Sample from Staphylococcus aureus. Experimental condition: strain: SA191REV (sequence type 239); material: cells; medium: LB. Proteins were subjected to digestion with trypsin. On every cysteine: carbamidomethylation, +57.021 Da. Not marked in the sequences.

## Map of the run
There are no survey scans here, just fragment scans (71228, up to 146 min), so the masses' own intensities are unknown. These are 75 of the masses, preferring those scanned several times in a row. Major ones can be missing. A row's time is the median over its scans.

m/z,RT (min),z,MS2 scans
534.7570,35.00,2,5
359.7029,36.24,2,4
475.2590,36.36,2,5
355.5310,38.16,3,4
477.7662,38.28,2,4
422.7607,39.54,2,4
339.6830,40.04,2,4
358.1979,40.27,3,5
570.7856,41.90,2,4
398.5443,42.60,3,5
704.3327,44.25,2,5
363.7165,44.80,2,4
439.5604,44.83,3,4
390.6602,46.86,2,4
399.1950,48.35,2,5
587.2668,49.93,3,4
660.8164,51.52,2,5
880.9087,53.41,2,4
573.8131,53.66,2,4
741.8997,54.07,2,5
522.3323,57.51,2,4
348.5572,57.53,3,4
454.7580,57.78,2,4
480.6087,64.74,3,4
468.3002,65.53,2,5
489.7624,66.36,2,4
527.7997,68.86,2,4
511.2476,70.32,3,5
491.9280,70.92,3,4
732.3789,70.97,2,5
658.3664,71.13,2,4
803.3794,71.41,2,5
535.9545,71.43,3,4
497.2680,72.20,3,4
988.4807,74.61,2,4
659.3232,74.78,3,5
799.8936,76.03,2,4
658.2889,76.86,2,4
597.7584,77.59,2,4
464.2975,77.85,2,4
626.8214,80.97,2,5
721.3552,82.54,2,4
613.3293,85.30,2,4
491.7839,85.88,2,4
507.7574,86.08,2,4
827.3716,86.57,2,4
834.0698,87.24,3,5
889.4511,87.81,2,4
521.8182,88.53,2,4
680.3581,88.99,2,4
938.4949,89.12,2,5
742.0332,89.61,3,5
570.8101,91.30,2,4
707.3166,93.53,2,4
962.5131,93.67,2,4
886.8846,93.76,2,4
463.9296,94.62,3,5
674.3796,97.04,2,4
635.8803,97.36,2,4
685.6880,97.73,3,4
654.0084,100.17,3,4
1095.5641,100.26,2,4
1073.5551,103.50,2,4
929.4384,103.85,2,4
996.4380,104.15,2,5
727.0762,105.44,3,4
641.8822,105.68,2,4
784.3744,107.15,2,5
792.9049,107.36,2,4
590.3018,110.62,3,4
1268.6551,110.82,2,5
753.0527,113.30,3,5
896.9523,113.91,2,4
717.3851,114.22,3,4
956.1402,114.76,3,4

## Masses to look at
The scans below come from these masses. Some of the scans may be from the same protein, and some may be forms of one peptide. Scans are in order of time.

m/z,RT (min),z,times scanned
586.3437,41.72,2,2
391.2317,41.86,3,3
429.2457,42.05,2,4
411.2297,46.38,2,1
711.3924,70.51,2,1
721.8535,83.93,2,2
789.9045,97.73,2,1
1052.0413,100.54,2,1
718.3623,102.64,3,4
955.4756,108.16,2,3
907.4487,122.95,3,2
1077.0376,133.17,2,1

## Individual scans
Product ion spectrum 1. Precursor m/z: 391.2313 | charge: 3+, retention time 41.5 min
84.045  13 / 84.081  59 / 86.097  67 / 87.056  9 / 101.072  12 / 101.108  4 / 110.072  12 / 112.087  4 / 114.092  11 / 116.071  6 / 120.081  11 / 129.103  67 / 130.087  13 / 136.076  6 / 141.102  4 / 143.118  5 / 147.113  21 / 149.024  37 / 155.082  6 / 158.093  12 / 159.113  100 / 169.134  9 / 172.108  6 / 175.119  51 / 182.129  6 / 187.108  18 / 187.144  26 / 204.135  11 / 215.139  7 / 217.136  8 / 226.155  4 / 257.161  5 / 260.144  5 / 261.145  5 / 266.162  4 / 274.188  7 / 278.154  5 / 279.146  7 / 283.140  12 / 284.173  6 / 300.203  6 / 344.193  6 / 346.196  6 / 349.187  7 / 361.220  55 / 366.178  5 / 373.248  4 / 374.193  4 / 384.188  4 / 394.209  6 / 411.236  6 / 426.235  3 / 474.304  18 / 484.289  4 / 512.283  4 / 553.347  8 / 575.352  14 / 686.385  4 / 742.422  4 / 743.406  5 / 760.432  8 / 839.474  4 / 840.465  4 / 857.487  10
Putative peptide: SVKPGQTISVR
Chance of being right: 99%
Source protein: Small ribosomal subunit protein uS4 (rpsD, P66562)
Fragment assignments: imm(Q-NH3) (84.045); imm(K-NH3) (84.081); imm(L/I) (86.097); imm(Q) (101.072); imm(K) (101.108); imm(R-NH3) (112.087); int(PG) (155.082); y1-NH3 (158.093); a2 (159.113); y3-H2O(2+) (172.108); y1 (175.119); b2 (187.108); int(TI-CO) (187.144); int(TI) (215.139); int(KP) (226.155); y2-NH3 (257.161); y2 (274.188); int(PGQ) (283.140); y3-NH3 (344.193); y3 (361.220); int(PGQT) (384.188); int(KPGQ) (411.236); y4 (474.304); y9-H2O(2+) (484.289); y5 (575.352); y6-NH3 (686.385); y7-H2O (742.422); y7-NH3 (743.406); y7 (760.432); y8-H2O (839.474); y8-NH3 (840.465); y8 (857.487)

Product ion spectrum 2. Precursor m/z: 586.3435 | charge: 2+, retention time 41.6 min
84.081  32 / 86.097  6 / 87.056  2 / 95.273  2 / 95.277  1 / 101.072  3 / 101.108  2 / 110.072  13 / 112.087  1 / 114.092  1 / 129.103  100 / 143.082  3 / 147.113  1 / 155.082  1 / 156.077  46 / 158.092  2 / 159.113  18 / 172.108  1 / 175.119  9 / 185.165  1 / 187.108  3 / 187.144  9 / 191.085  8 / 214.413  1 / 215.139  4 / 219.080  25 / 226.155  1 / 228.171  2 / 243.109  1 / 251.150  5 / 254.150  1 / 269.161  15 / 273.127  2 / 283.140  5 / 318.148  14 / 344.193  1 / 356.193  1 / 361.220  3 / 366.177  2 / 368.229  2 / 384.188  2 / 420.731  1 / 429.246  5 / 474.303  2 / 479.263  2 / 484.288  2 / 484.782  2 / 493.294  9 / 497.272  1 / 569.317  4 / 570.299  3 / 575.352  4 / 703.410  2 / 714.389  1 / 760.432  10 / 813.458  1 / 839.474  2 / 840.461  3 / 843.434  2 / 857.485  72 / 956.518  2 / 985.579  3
Same neutral mass as scan 1, at another charge and at about the same time. The peaks in common include scan 1's b2, y1, y3, y4, y5, y7 and y8.
Putative peptide: SVKPGQTISVR
Chance of being right: 99%
Source protein: Small ribosomal subunit protein uS4 (rpsD, P66562)
Fragment assignments: imm(K-NH3) (84.081); imm(L/I) (86.097); imm(Q) (101.072); imm(K) (101.108); imm(R-NH3) (112.087); y1-NH3 (158.092); a2 (159.113); y1 (175.119); b2 (187.108); int(PGQ) (283.140); y3-NH3 (344.193); y3 (361.220); int(PGQT) (384.188); y8-NH3(2+) (420.731); y8(2+) (429.246); y4 (474.303); y9-H2O(2+) (484.288); y9-NH3(2+) (484.782); y9(2+) (493.294); int(PGQTI) (497.272); y5 (575.352); y6 (703.410); y7 (760.432); y8-H2O (839.474); y8-NH3 (840.461); y8 (857.485); y9 (985.579)

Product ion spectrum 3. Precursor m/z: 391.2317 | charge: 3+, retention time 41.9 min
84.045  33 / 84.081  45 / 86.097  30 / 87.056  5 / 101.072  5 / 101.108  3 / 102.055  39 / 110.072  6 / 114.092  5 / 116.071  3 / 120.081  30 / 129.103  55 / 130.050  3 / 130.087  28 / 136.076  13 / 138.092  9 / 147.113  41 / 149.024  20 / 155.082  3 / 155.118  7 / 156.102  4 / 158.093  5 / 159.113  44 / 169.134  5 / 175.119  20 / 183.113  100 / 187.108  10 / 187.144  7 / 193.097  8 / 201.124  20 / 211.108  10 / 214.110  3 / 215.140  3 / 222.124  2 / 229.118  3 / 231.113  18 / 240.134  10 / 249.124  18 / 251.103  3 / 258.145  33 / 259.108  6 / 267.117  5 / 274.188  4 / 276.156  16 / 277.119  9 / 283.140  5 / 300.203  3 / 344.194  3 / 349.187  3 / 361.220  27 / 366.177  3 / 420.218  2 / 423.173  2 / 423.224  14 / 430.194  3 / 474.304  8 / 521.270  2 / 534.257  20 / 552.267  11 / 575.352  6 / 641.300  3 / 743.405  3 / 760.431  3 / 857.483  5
The same neutral mass as scan 2, at another charge and at about the same time. The peaks in common include that scan's b2, y1, y3, y4, y5, y7 and y8.
Putative peptide: SVKPGQTISVR
Chance of being right: 99%
Source protein: Small ribosomal subunit protein uS4 (rpsD, P66562)
Fragment assignments: imm(Q-NH3) (84.045); imm(K-NH3) (84.081); imm(L/I) (86.097); imm(Q) (101.072); imm(K) (101.108); y1-NH3 (158.093); a2 (159.113); y1 (175.119); b2 (187.108); y2 (274.188); y3-NH3 (344.194); y3 (361.220); y4 (474.304); y5 (575.352); y7-NH3 (743.405); y7 (760.431); y8 (857.483)

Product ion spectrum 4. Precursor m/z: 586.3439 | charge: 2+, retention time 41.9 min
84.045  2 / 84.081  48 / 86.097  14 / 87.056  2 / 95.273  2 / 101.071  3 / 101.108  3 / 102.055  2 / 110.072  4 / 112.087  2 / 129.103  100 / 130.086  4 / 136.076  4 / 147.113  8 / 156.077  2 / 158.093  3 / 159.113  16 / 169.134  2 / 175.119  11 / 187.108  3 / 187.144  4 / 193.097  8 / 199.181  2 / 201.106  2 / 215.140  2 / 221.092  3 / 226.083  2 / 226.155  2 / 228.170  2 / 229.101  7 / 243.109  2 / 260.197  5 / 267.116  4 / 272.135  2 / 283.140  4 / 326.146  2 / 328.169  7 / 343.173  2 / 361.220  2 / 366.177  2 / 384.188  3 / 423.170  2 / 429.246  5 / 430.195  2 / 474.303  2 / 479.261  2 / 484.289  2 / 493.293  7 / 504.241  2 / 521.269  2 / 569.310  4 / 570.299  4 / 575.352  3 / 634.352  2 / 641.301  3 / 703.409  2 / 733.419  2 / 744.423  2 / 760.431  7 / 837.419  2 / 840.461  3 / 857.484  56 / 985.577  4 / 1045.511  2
Same neutral mass as scan 3, at another charge and at about the same time. Recurring here: that scan's b2, y1, y3, y4, y5, y7 and y8.
Putative peptide: SVKPGQTISVR
Chance of being right: 99%
Source protein: Small ribosomal subunit protein uS4 (rpsD, P66562)
Fragment assignments: imm(Q-NH3) (84.045); imm(K-NH3) (84.081); imm(L/I) (86.097); imm(Q) (101.071); imm(K) (101.108); imm(R-NH3) (112.087); y1-NH3 (158.093); a2 (159.113); y1 (175.119); b2 (187.108); int(PGQ) (283.140); y3 (361.220); int(PGQT) (384.188); y8(2+) (429.246); y4 (474.303); y9-H2O(2+) (484.289); y9(2+) (493.293); y5 (575.352); y6 (703.409); y7 (760.431); y8-NH3 (840.461); y8 (857.484); y9 (985.577)

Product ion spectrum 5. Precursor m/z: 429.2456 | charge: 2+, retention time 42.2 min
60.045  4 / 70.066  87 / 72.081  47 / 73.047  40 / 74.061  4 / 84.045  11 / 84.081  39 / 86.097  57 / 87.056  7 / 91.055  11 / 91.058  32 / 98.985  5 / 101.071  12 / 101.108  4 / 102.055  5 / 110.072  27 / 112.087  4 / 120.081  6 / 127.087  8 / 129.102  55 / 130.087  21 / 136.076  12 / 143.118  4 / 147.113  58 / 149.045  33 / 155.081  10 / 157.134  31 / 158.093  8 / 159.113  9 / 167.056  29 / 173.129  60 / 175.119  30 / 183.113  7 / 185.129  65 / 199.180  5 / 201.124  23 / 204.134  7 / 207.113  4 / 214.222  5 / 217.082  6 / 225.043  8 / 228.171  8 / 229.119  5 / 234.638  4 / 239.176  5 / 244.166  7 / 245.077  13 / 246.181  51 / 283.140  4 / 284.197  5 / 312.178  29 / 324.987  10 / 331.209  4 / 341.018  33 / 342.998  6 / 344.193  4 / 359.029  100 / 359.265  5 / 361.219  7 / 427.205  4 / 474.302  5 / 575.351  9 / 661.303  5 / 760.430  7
Compared with scan 1, the neutral mass is about 314.20 Da lighter. The peaks in common include that scan's y1, y3, y4, y5 and y7.
Putative peptide: PGQTISVR
Chance of being right: 75%
Not ruled out: something unlisted [25%]
Source protein: Small ribosomal subunit protein uS4 (rpsD, P66562), if the peptide is right
Fragment assignments: imm(S) (60.045); imm(P) (70.066); imm(V) (72.081); imm(T) (74.061); imm(Q-NH3) (84.045); imm(L/I) (86.097); imm(Q) (101.071); imm(R-NH3) (112.087); a2 (127.087); b2 (155.081); y1-NH3 (158.093); y1 (175.119); b3 (283.140); y3-NH3 (344.193); y3 (361.219); y4 (474.302); y5 (575.351); y7 (760.430)

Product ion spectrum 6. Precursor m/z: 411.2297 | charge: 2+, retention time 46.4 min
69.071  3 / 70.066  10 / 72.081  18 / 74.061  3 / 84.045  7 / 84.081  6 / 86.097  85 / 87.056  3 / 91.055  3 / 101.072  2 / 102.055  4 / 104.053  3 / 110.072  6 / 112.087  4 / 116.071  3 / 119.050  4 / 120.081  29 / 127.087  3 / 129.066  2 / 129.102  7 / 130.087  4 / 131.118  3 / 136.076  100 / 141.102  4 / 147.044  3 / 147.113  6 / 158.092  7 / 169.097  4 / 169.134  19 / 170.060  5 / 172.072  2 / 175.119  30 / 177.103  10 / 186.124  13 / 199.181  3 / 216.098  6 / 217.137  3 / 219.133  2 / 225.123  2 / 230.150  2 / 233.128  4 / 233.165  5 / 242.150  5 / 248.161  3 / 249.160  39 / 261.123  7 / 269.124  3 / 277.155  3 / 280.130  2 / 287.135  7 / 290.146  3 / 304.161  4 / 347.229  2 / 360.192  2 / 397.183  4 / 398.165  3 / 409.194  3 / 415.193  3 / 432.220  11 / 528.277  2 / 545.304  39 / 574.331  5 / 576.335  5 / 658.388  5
Putative peptide: YIEGAIR
Chance of being right: 70%
Not ruled out: something unlisted [30%]
Source protein: Uncharacterized protein (C1PH88), if the peptide is right
Fragment assignments: imm(E-H2O) (84.045); imm(L/I) (86.097); int(GA-CO) (101.072); imm(E) (102.055); imm(R-NH3) (112.087); int(GA) (129.066); imm(Y) (136.076); y1-NH3 (158.092); y1 (175.119); int(GAI) (242.150); a2 (249.160); b2 (277.155); y5-NH3 (528.277); y5 (545.304); y6 (658.388)

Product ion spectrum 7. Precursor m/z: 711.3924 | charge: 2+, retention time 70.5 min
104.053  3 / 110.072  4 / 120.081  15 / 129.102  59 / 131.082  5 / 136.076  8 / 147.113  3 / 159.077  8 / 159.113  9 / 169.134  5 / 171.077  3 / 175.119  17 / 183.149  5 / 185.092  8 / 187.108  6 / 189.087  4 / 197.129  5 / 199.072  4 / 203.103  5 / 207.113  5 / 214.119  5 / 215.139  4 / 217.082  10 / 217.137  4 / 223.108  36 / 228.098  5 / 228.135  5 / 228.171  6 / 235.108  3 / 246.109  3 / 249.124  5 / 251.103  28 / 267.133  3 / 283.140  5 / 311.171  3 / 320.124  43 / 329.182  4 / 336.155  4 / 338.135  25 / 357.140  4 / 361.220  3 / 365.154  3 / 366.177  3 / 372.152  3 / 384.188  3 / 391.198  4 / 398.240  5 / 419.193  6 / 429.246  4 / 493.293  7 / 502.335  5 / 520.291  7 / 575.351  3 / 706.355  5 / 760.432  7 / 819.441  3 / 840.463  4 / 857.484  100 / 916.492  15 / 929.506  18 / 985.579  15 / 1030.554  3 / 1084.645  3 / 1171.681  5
Relative to scan 3, the neutral mass is about 250.10 Da heavier. Recurring here: scan 3's y1, y3, y5, y7 and y8.
Putative peptide: SYSVKPGQTISVR
Chance of being right: 99%
Source protein: Small ribosomal subunit protein uS4 (rpsD, P66562)
Fragment assignments: imm(Y) (136.076); int(SV-CO) (159.113); y1 (175.119); int(SV) (187.108); int(TI-H2O) (197.129); int(TI) (215.139); a2 (223.108); int(VK) (228.171); b2 (251.103); int(PGQ) (283.140); b3-H2O (320.124); b3 (338.135); y3 (361.220); int(PGQT) (384.188); b4-H2O (419.193); y8(2+) (429.246); y9(2+) (493.293); y5 (575.351); y7 (760.432); y8-NH3 (840.463); y8 (857.484); y9 (985.579); y10 (1084.645); y11 (1171.681)

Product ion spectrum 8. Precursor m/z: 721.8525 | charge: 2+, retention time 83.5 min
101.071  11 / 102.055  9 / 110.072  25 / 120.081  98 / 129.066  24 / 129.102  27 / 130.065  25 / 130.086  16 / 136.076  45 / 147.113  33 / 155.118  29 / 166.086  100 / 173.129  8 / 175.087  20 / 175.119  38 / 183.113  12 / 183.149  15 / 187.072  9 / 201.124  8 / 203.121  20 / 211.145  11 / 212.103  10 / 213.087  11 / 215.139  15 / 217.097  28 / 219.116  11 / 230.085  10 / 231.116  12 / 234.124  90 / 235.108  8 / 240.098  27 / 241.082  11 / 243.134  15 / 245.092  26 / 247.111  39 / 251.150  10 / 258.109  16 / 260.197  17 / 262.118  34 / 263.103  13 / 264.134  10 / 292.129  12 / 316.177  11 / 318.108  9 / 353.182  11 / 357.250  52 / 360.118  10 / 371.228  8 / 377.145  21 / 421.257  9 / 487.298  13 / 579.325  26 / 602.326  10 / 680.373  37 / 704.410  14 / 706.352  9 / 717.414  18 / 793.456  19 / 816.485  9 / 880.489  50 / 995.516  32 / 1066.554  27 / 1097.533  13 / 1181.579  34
Putative peptide: NFDADSLTGTFVR
Chance of being right: 99%
Source protein: Small ribosomal subunit protein uS4 (rpsD, P66562)
Fragment assignments: imm(F) (120.081); y1 (175.119); a2 (234.124); b2-NH3 (245.092); b2 (262.118); b3-NH3 (360.118); b3 (377.145); y3 (421.257); y5 (579.325); y6 (680.373); y7 (793.456); y8 (880.489); y9 (995.516); y10 (1066.554); y11 (1181.579)

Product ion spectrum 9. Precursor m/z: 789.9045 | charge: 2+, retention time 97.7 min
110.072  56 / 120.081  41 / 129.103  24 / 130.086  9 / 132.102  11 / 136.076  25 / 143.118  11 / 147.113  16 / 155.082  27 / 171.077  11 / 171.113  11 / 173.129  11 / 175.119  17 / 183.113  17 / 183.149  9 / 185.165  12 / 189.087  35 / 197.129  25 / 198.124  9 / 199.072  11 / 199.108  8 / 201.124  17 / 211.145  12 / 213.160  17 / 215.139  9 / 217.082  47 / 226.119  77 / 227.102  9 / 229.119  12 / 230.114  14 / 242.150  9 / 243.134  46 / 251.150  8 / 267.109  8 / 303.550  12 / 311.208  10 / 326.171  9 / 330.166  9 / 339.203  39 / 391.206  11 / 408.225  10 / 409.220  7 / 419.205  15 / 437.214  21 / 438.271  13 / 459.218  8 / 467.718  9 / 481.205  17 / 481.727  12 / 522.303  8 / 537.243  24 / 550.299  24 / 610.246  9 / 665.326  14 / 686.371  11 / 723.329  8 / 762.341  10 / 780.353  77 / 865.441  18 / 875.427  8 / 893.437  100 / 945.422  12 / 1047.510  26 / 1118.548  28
Putative peptide: AVEHLDDLPGALSEL
Chance of being right: 99%
Source protein: Hemoglobin subunit alpha (HBA, P01966, Bos taurus) (or a close relative), a common contaminant
Fragment assignments: imm(H) (110.072); y1 (132.102); a2 (143.118); b2 (171.113); int(PGA) (226.119); int(GAL) (242.150); y2-H2O (243.134); int(DLP) (326.171); y3-H2O (330.166); int(LPGA) (339.203); a4 (409.220); b4-H2O (419.205); b4 (437.214); int(HLDD) (481.205); a5 (522.303); b5 (550.299); b6 (665.326); y7 (686.371); b7-H2O (762.341); b7 (780.353); a8 (865.441); b8-H2O (875.427); b8 (893.437); b10 (1047.510); b11 (1118.548)

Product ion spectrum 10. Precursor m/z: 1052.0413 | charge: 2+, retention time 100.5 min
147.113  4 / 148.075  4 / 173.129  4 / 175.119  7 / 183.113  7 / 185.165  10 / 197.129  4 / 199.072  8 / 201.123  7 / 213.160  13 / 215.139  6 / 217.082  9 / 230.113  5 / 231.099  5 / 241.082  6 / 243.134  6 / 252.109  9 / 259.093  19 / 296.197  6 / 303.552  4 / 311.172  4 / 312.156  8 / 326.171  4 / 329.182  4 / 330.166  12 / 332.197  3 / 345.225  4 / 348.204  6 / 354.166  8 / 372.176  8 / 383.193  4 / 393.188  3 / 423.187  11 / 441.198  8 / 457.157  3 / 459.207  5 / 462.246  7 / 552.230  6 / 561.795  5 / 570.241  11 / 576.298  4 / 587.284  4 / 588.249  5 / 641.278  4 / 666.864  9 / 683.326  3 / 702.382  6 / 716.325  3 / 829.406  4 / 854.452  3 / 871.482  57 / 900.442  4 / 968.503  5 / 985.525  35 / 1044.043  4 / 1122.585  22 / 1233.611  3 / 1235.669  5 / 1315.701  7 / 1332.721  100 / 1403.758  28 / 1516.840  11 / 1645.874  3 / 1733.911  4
Putative peptide: no peptide assigned

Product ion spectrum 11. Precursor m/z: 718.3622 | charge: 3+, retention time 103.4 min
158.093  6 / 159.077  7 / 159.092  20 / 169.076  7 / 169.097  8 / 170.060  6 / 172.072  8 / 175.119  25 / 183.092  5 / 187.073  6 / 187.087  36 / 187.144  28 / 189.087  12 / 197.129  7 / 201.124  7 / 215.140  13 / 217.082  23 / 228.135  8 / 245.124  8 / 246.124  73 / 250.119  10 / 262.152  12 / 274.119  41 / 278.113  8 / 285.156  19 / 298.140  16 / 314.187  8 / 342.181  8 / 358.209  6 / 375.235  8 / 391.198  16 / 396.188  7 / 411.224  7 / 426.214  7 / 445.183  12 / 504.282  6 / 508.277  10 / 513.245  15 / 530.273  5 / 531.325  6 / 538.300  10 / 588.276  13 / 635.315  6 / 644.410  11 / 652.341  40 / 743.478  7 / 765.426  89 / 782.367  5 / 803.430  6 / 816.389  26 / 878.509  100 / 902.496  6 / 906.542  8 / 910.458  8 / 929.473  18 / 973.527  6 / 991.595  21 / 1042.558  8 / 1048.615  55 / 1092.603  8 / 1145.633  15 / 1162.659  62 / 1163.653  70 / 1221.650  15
Putative peptide: SELPAEINEQLIVEYYSR
Chance of being right: 90%
Source protein: Small ribosomal subunit protein uS4 (rpsD, P66562)
Fragment assignments: y1-NH3 (158.093); y1 (175.119); a2 (189.087); b2 (217.082); y2-NH3 (245.124); y2 (262.152); y4 (588.276); y6 (816.389); y7 (929.473); y8 (1042.558)
Likely interfering peptide: SWNGLIINYLSR [z=2] - b2 (274.119); y3 (375.235); b4 (445.183); y4 (538.300); y5 (652.341); y6 (765.426); y7 (878.509); y8 (991.595); y9 (1048.615); y10 (1162.659)

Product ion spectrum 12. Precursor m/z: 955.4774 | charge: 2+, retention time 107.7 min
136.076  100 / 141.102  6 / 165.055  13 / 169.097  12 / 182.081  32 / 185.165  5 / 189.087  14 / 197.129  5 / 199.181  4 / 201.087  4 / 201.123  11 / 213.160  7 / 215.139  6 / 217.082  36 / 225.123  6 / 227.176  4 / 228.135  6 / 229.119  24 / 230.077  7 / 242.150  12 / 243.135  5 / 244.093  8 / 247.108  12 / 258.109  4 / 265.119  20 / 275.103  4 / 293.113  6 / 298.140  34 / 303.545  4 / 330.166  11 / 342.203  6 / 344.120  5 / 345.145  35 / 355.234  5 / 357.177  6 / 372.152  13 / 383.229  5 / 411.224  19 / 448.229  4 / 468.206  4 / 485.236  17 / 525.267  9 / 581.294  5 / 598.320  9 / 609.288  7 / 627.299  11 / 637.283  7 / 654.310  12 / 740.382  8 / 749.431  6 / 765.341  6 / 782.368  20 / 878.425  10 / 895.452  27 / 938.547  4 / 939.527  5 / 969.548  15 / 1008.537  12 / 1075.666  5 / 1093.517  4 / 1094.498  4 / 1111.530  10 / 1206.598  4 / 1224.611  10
Putative peptide: SELPAEINEQLIVEYY
Chance of being right: 99%
Source protein: Small ribosomal subunit protein uS4 (rpsD, P66562)
Fragment assignments: imm(Y) (136.076); y1 (182.081); a2 (189.087); b2 (217.082); int(PAE) (298.140); b3 (330.166); int(IVE) (342.203); y2 (345.145); int(QLI) (355.234); int(EIN) (357.177); int(NEQ) (372.152); int(ELPA) (411.224); int(INEQ) (485.236); int(PAEIN) (525.267); b6-H2O (609.288); b6 (627.299); int(PAEINE) (654.310); b7 (740.382); b10-H2O (1093.517); b10-NH3 (1094.498); b10 (1111.530); b11-H2O (1206.598); b11 (1224.611)

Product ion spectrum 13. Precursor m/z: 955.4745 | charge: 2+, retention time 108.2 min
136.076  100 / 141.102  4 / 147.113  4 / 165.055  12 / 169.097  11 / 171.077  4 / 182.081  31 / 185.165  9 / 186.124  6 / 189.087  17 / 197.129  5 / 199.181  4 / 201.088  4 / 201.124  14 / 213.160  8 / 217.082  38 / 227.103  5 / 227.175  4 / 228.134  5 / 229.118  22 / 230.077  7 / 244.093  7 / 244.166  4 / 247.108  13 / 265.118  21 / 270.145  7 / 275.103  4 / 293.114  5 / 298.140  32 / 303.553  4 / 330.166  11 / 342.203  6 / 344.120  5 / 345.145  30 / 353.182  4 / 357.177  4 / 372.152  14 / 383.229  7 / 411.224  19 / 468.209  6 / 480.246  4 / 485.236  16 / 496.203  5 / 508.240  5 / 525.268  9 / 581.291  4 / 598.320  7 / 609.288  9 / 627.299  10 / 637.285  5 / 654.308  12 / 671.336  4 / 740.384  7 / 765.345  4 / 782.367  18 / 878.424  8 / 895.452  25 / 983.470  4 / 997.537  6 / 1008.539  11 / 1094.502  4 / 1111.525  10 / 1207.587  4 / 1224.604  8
Same precursor as scan 12 and at about the same time. Shared peaks include scan 12's b2, b3, b6, b7, b10, b11, y1 and y2.
Putative peptide: SELPAEINEQLIVEYY
Chance of being right: 99%
Source protein: Small ribosomal subunit protein uS4 (rpsD, P66562)
Fragment assignments: imm(Y) (136.076); int(PA-CO) (141.102); int(PA) (169.097); y1 (182.081); int(IV-CO) (185.165); a2 (189.087); int(LI-CO) (199.181); int(AE) (201.088); int(VE-CO) (201.124); int(IV) (213.160); b2 (217.082); int(LI) (227.175); int(IN) (228.134); int(VE) (229.118); int(NE) (244.093); int(EY-CO) (265.118); int(EY-H2O) (275.103); int(EY) (293.114); int(PAE) (298.140); b3 (330.166); int(IVE) (342.203); y2 (345.145); int(EIN) (357.177); int(NEQ) (372.152); int(ELPA) (411.224); b5-H2O (480.246); int(INEQ) (485.236); int(PAEIN) (525.268); b6-H2O (609.288); b6 (627.299); int(PAEINE) (654.308); b7 (740.384); b9 (983.470); b10-NH3 (1094.502); b10 (1111.525); b11-NH3 (1207.587); b11 (1224.604)

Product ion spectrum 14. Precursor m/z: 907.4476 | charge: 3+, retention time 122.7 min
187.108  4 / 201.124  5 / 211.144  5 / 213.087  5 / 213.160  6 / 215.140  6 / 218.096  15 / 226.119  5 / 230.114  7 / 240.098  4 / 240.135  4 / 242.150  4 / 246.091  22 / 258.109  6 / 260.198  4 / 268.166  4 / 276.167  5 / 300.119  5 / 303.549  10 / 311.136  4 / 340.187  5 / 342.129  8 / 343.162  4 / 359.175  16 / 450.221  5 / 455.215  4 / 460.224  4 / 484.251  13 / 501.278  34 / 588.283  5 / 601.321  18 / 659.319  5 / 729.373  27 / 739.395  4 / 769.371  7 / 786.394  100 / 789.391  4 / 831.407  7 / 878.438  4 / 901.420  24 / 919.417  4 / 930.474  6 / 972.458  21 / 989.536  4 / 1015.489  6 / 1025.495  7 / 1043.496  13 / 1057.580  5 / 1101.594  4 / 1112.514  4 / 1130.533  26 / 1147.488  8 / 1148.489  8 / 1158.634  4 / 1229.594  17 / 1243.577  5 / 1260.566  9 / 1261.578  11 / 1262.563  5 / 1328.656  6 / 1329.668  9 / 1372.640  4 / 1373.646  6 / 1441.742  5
Putative peptide: no reliable match

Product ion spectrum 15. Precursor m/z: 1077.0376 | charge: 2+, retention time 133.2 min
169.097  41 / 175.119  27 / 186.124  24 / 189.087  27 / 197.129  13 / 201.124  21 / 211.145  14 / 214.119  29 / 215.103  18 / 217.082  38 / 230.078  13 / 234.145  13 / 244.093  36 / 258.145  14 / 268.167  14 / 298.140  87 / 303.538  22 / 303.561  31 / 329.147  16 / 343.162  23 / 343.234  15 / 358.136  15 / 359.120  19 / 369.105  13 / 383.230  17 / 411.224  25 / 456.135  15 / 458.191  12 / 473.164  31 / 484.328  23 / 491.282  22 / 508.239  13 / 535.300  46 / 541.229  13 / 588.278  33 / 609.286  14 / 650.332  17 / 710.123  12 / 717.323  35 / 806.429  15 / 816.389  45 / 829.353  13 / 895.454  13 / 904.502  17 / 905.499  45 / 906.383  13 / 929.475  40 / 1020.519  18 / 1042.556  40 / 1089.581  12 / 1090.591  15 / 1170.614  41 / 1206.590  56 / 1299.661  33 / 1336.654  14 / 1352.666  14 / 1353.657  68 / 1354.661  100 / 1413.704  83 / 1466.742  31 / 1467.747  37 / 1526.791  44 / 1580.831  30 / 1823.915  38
The same neutral mass as scan 11, at another charge, but 30 min later. The peaks in common include that scan's b2, y1, y4, y6, y7 and y8.
Putative peptide: SELPAEINEQLIVEYYSR
Chance of being right: 99%
Source protein: Small ribosomal subunit protein uS4 (rpsD, P66562)
Fragment assignments: y1 (175.119); a2 (189.087); b2 (217.082); int(PAE) (298.140); int(ELPA) (411.224); y4 (588.278); b6-H2O (609.286); y10(2+) (650.332); y5 (717.323); y6 (816.389); y7 (929.475); y8 (1042.556); y9 (1170.614); b11-H2O (1206.590); y10 (1299.661); y11 (1413.704); y12 (1526.791); y15 (1823.915)

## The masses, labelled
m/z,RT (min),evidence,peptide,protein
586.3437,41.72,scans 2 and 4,SVKPGQTISVR,rpsD
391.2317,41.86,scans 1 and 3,SVKPGQTISVR,rpsD
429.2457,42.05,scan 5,PGQTISVR (uncertain),"rpsD, if the peptide is right"
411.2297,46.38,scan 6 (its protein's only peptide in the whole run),YIEGAIR (uncertain),"Uncharacterized protein (C1PH88), if the peptide is right (rests on one peptide)"
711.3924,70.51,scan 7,SYSVKPGQTISVR,rpsD
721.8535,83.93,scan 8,NFDADSLTGTFVR,rpsD
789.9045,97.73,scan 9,AVEHLDDLPGALSEL,"HBA of Bos taurus (or a close relative), a contaminant"
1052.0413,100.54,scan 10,not assigned,-
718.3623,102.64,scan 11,SELPAEINEQLIVEYYSR,rpsD
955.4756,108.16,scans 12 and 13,SELPAEINEQLIVEYY,rpsD
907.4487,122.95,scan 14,not assigned,-
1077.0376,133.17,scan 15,SELPAEINEQLIVEYYSR,rpsD

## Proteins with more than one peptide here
- Scans 1, 2, 3, 4, 7, 8, 11, 12, 13 and 15: 5 peptides of Small ribosomal subunit protein uS4 (rpsD, P66562). These scans cover residues 130-142, 166-178 and 183-200 of its 200 residues. Scan 5 may belong here too.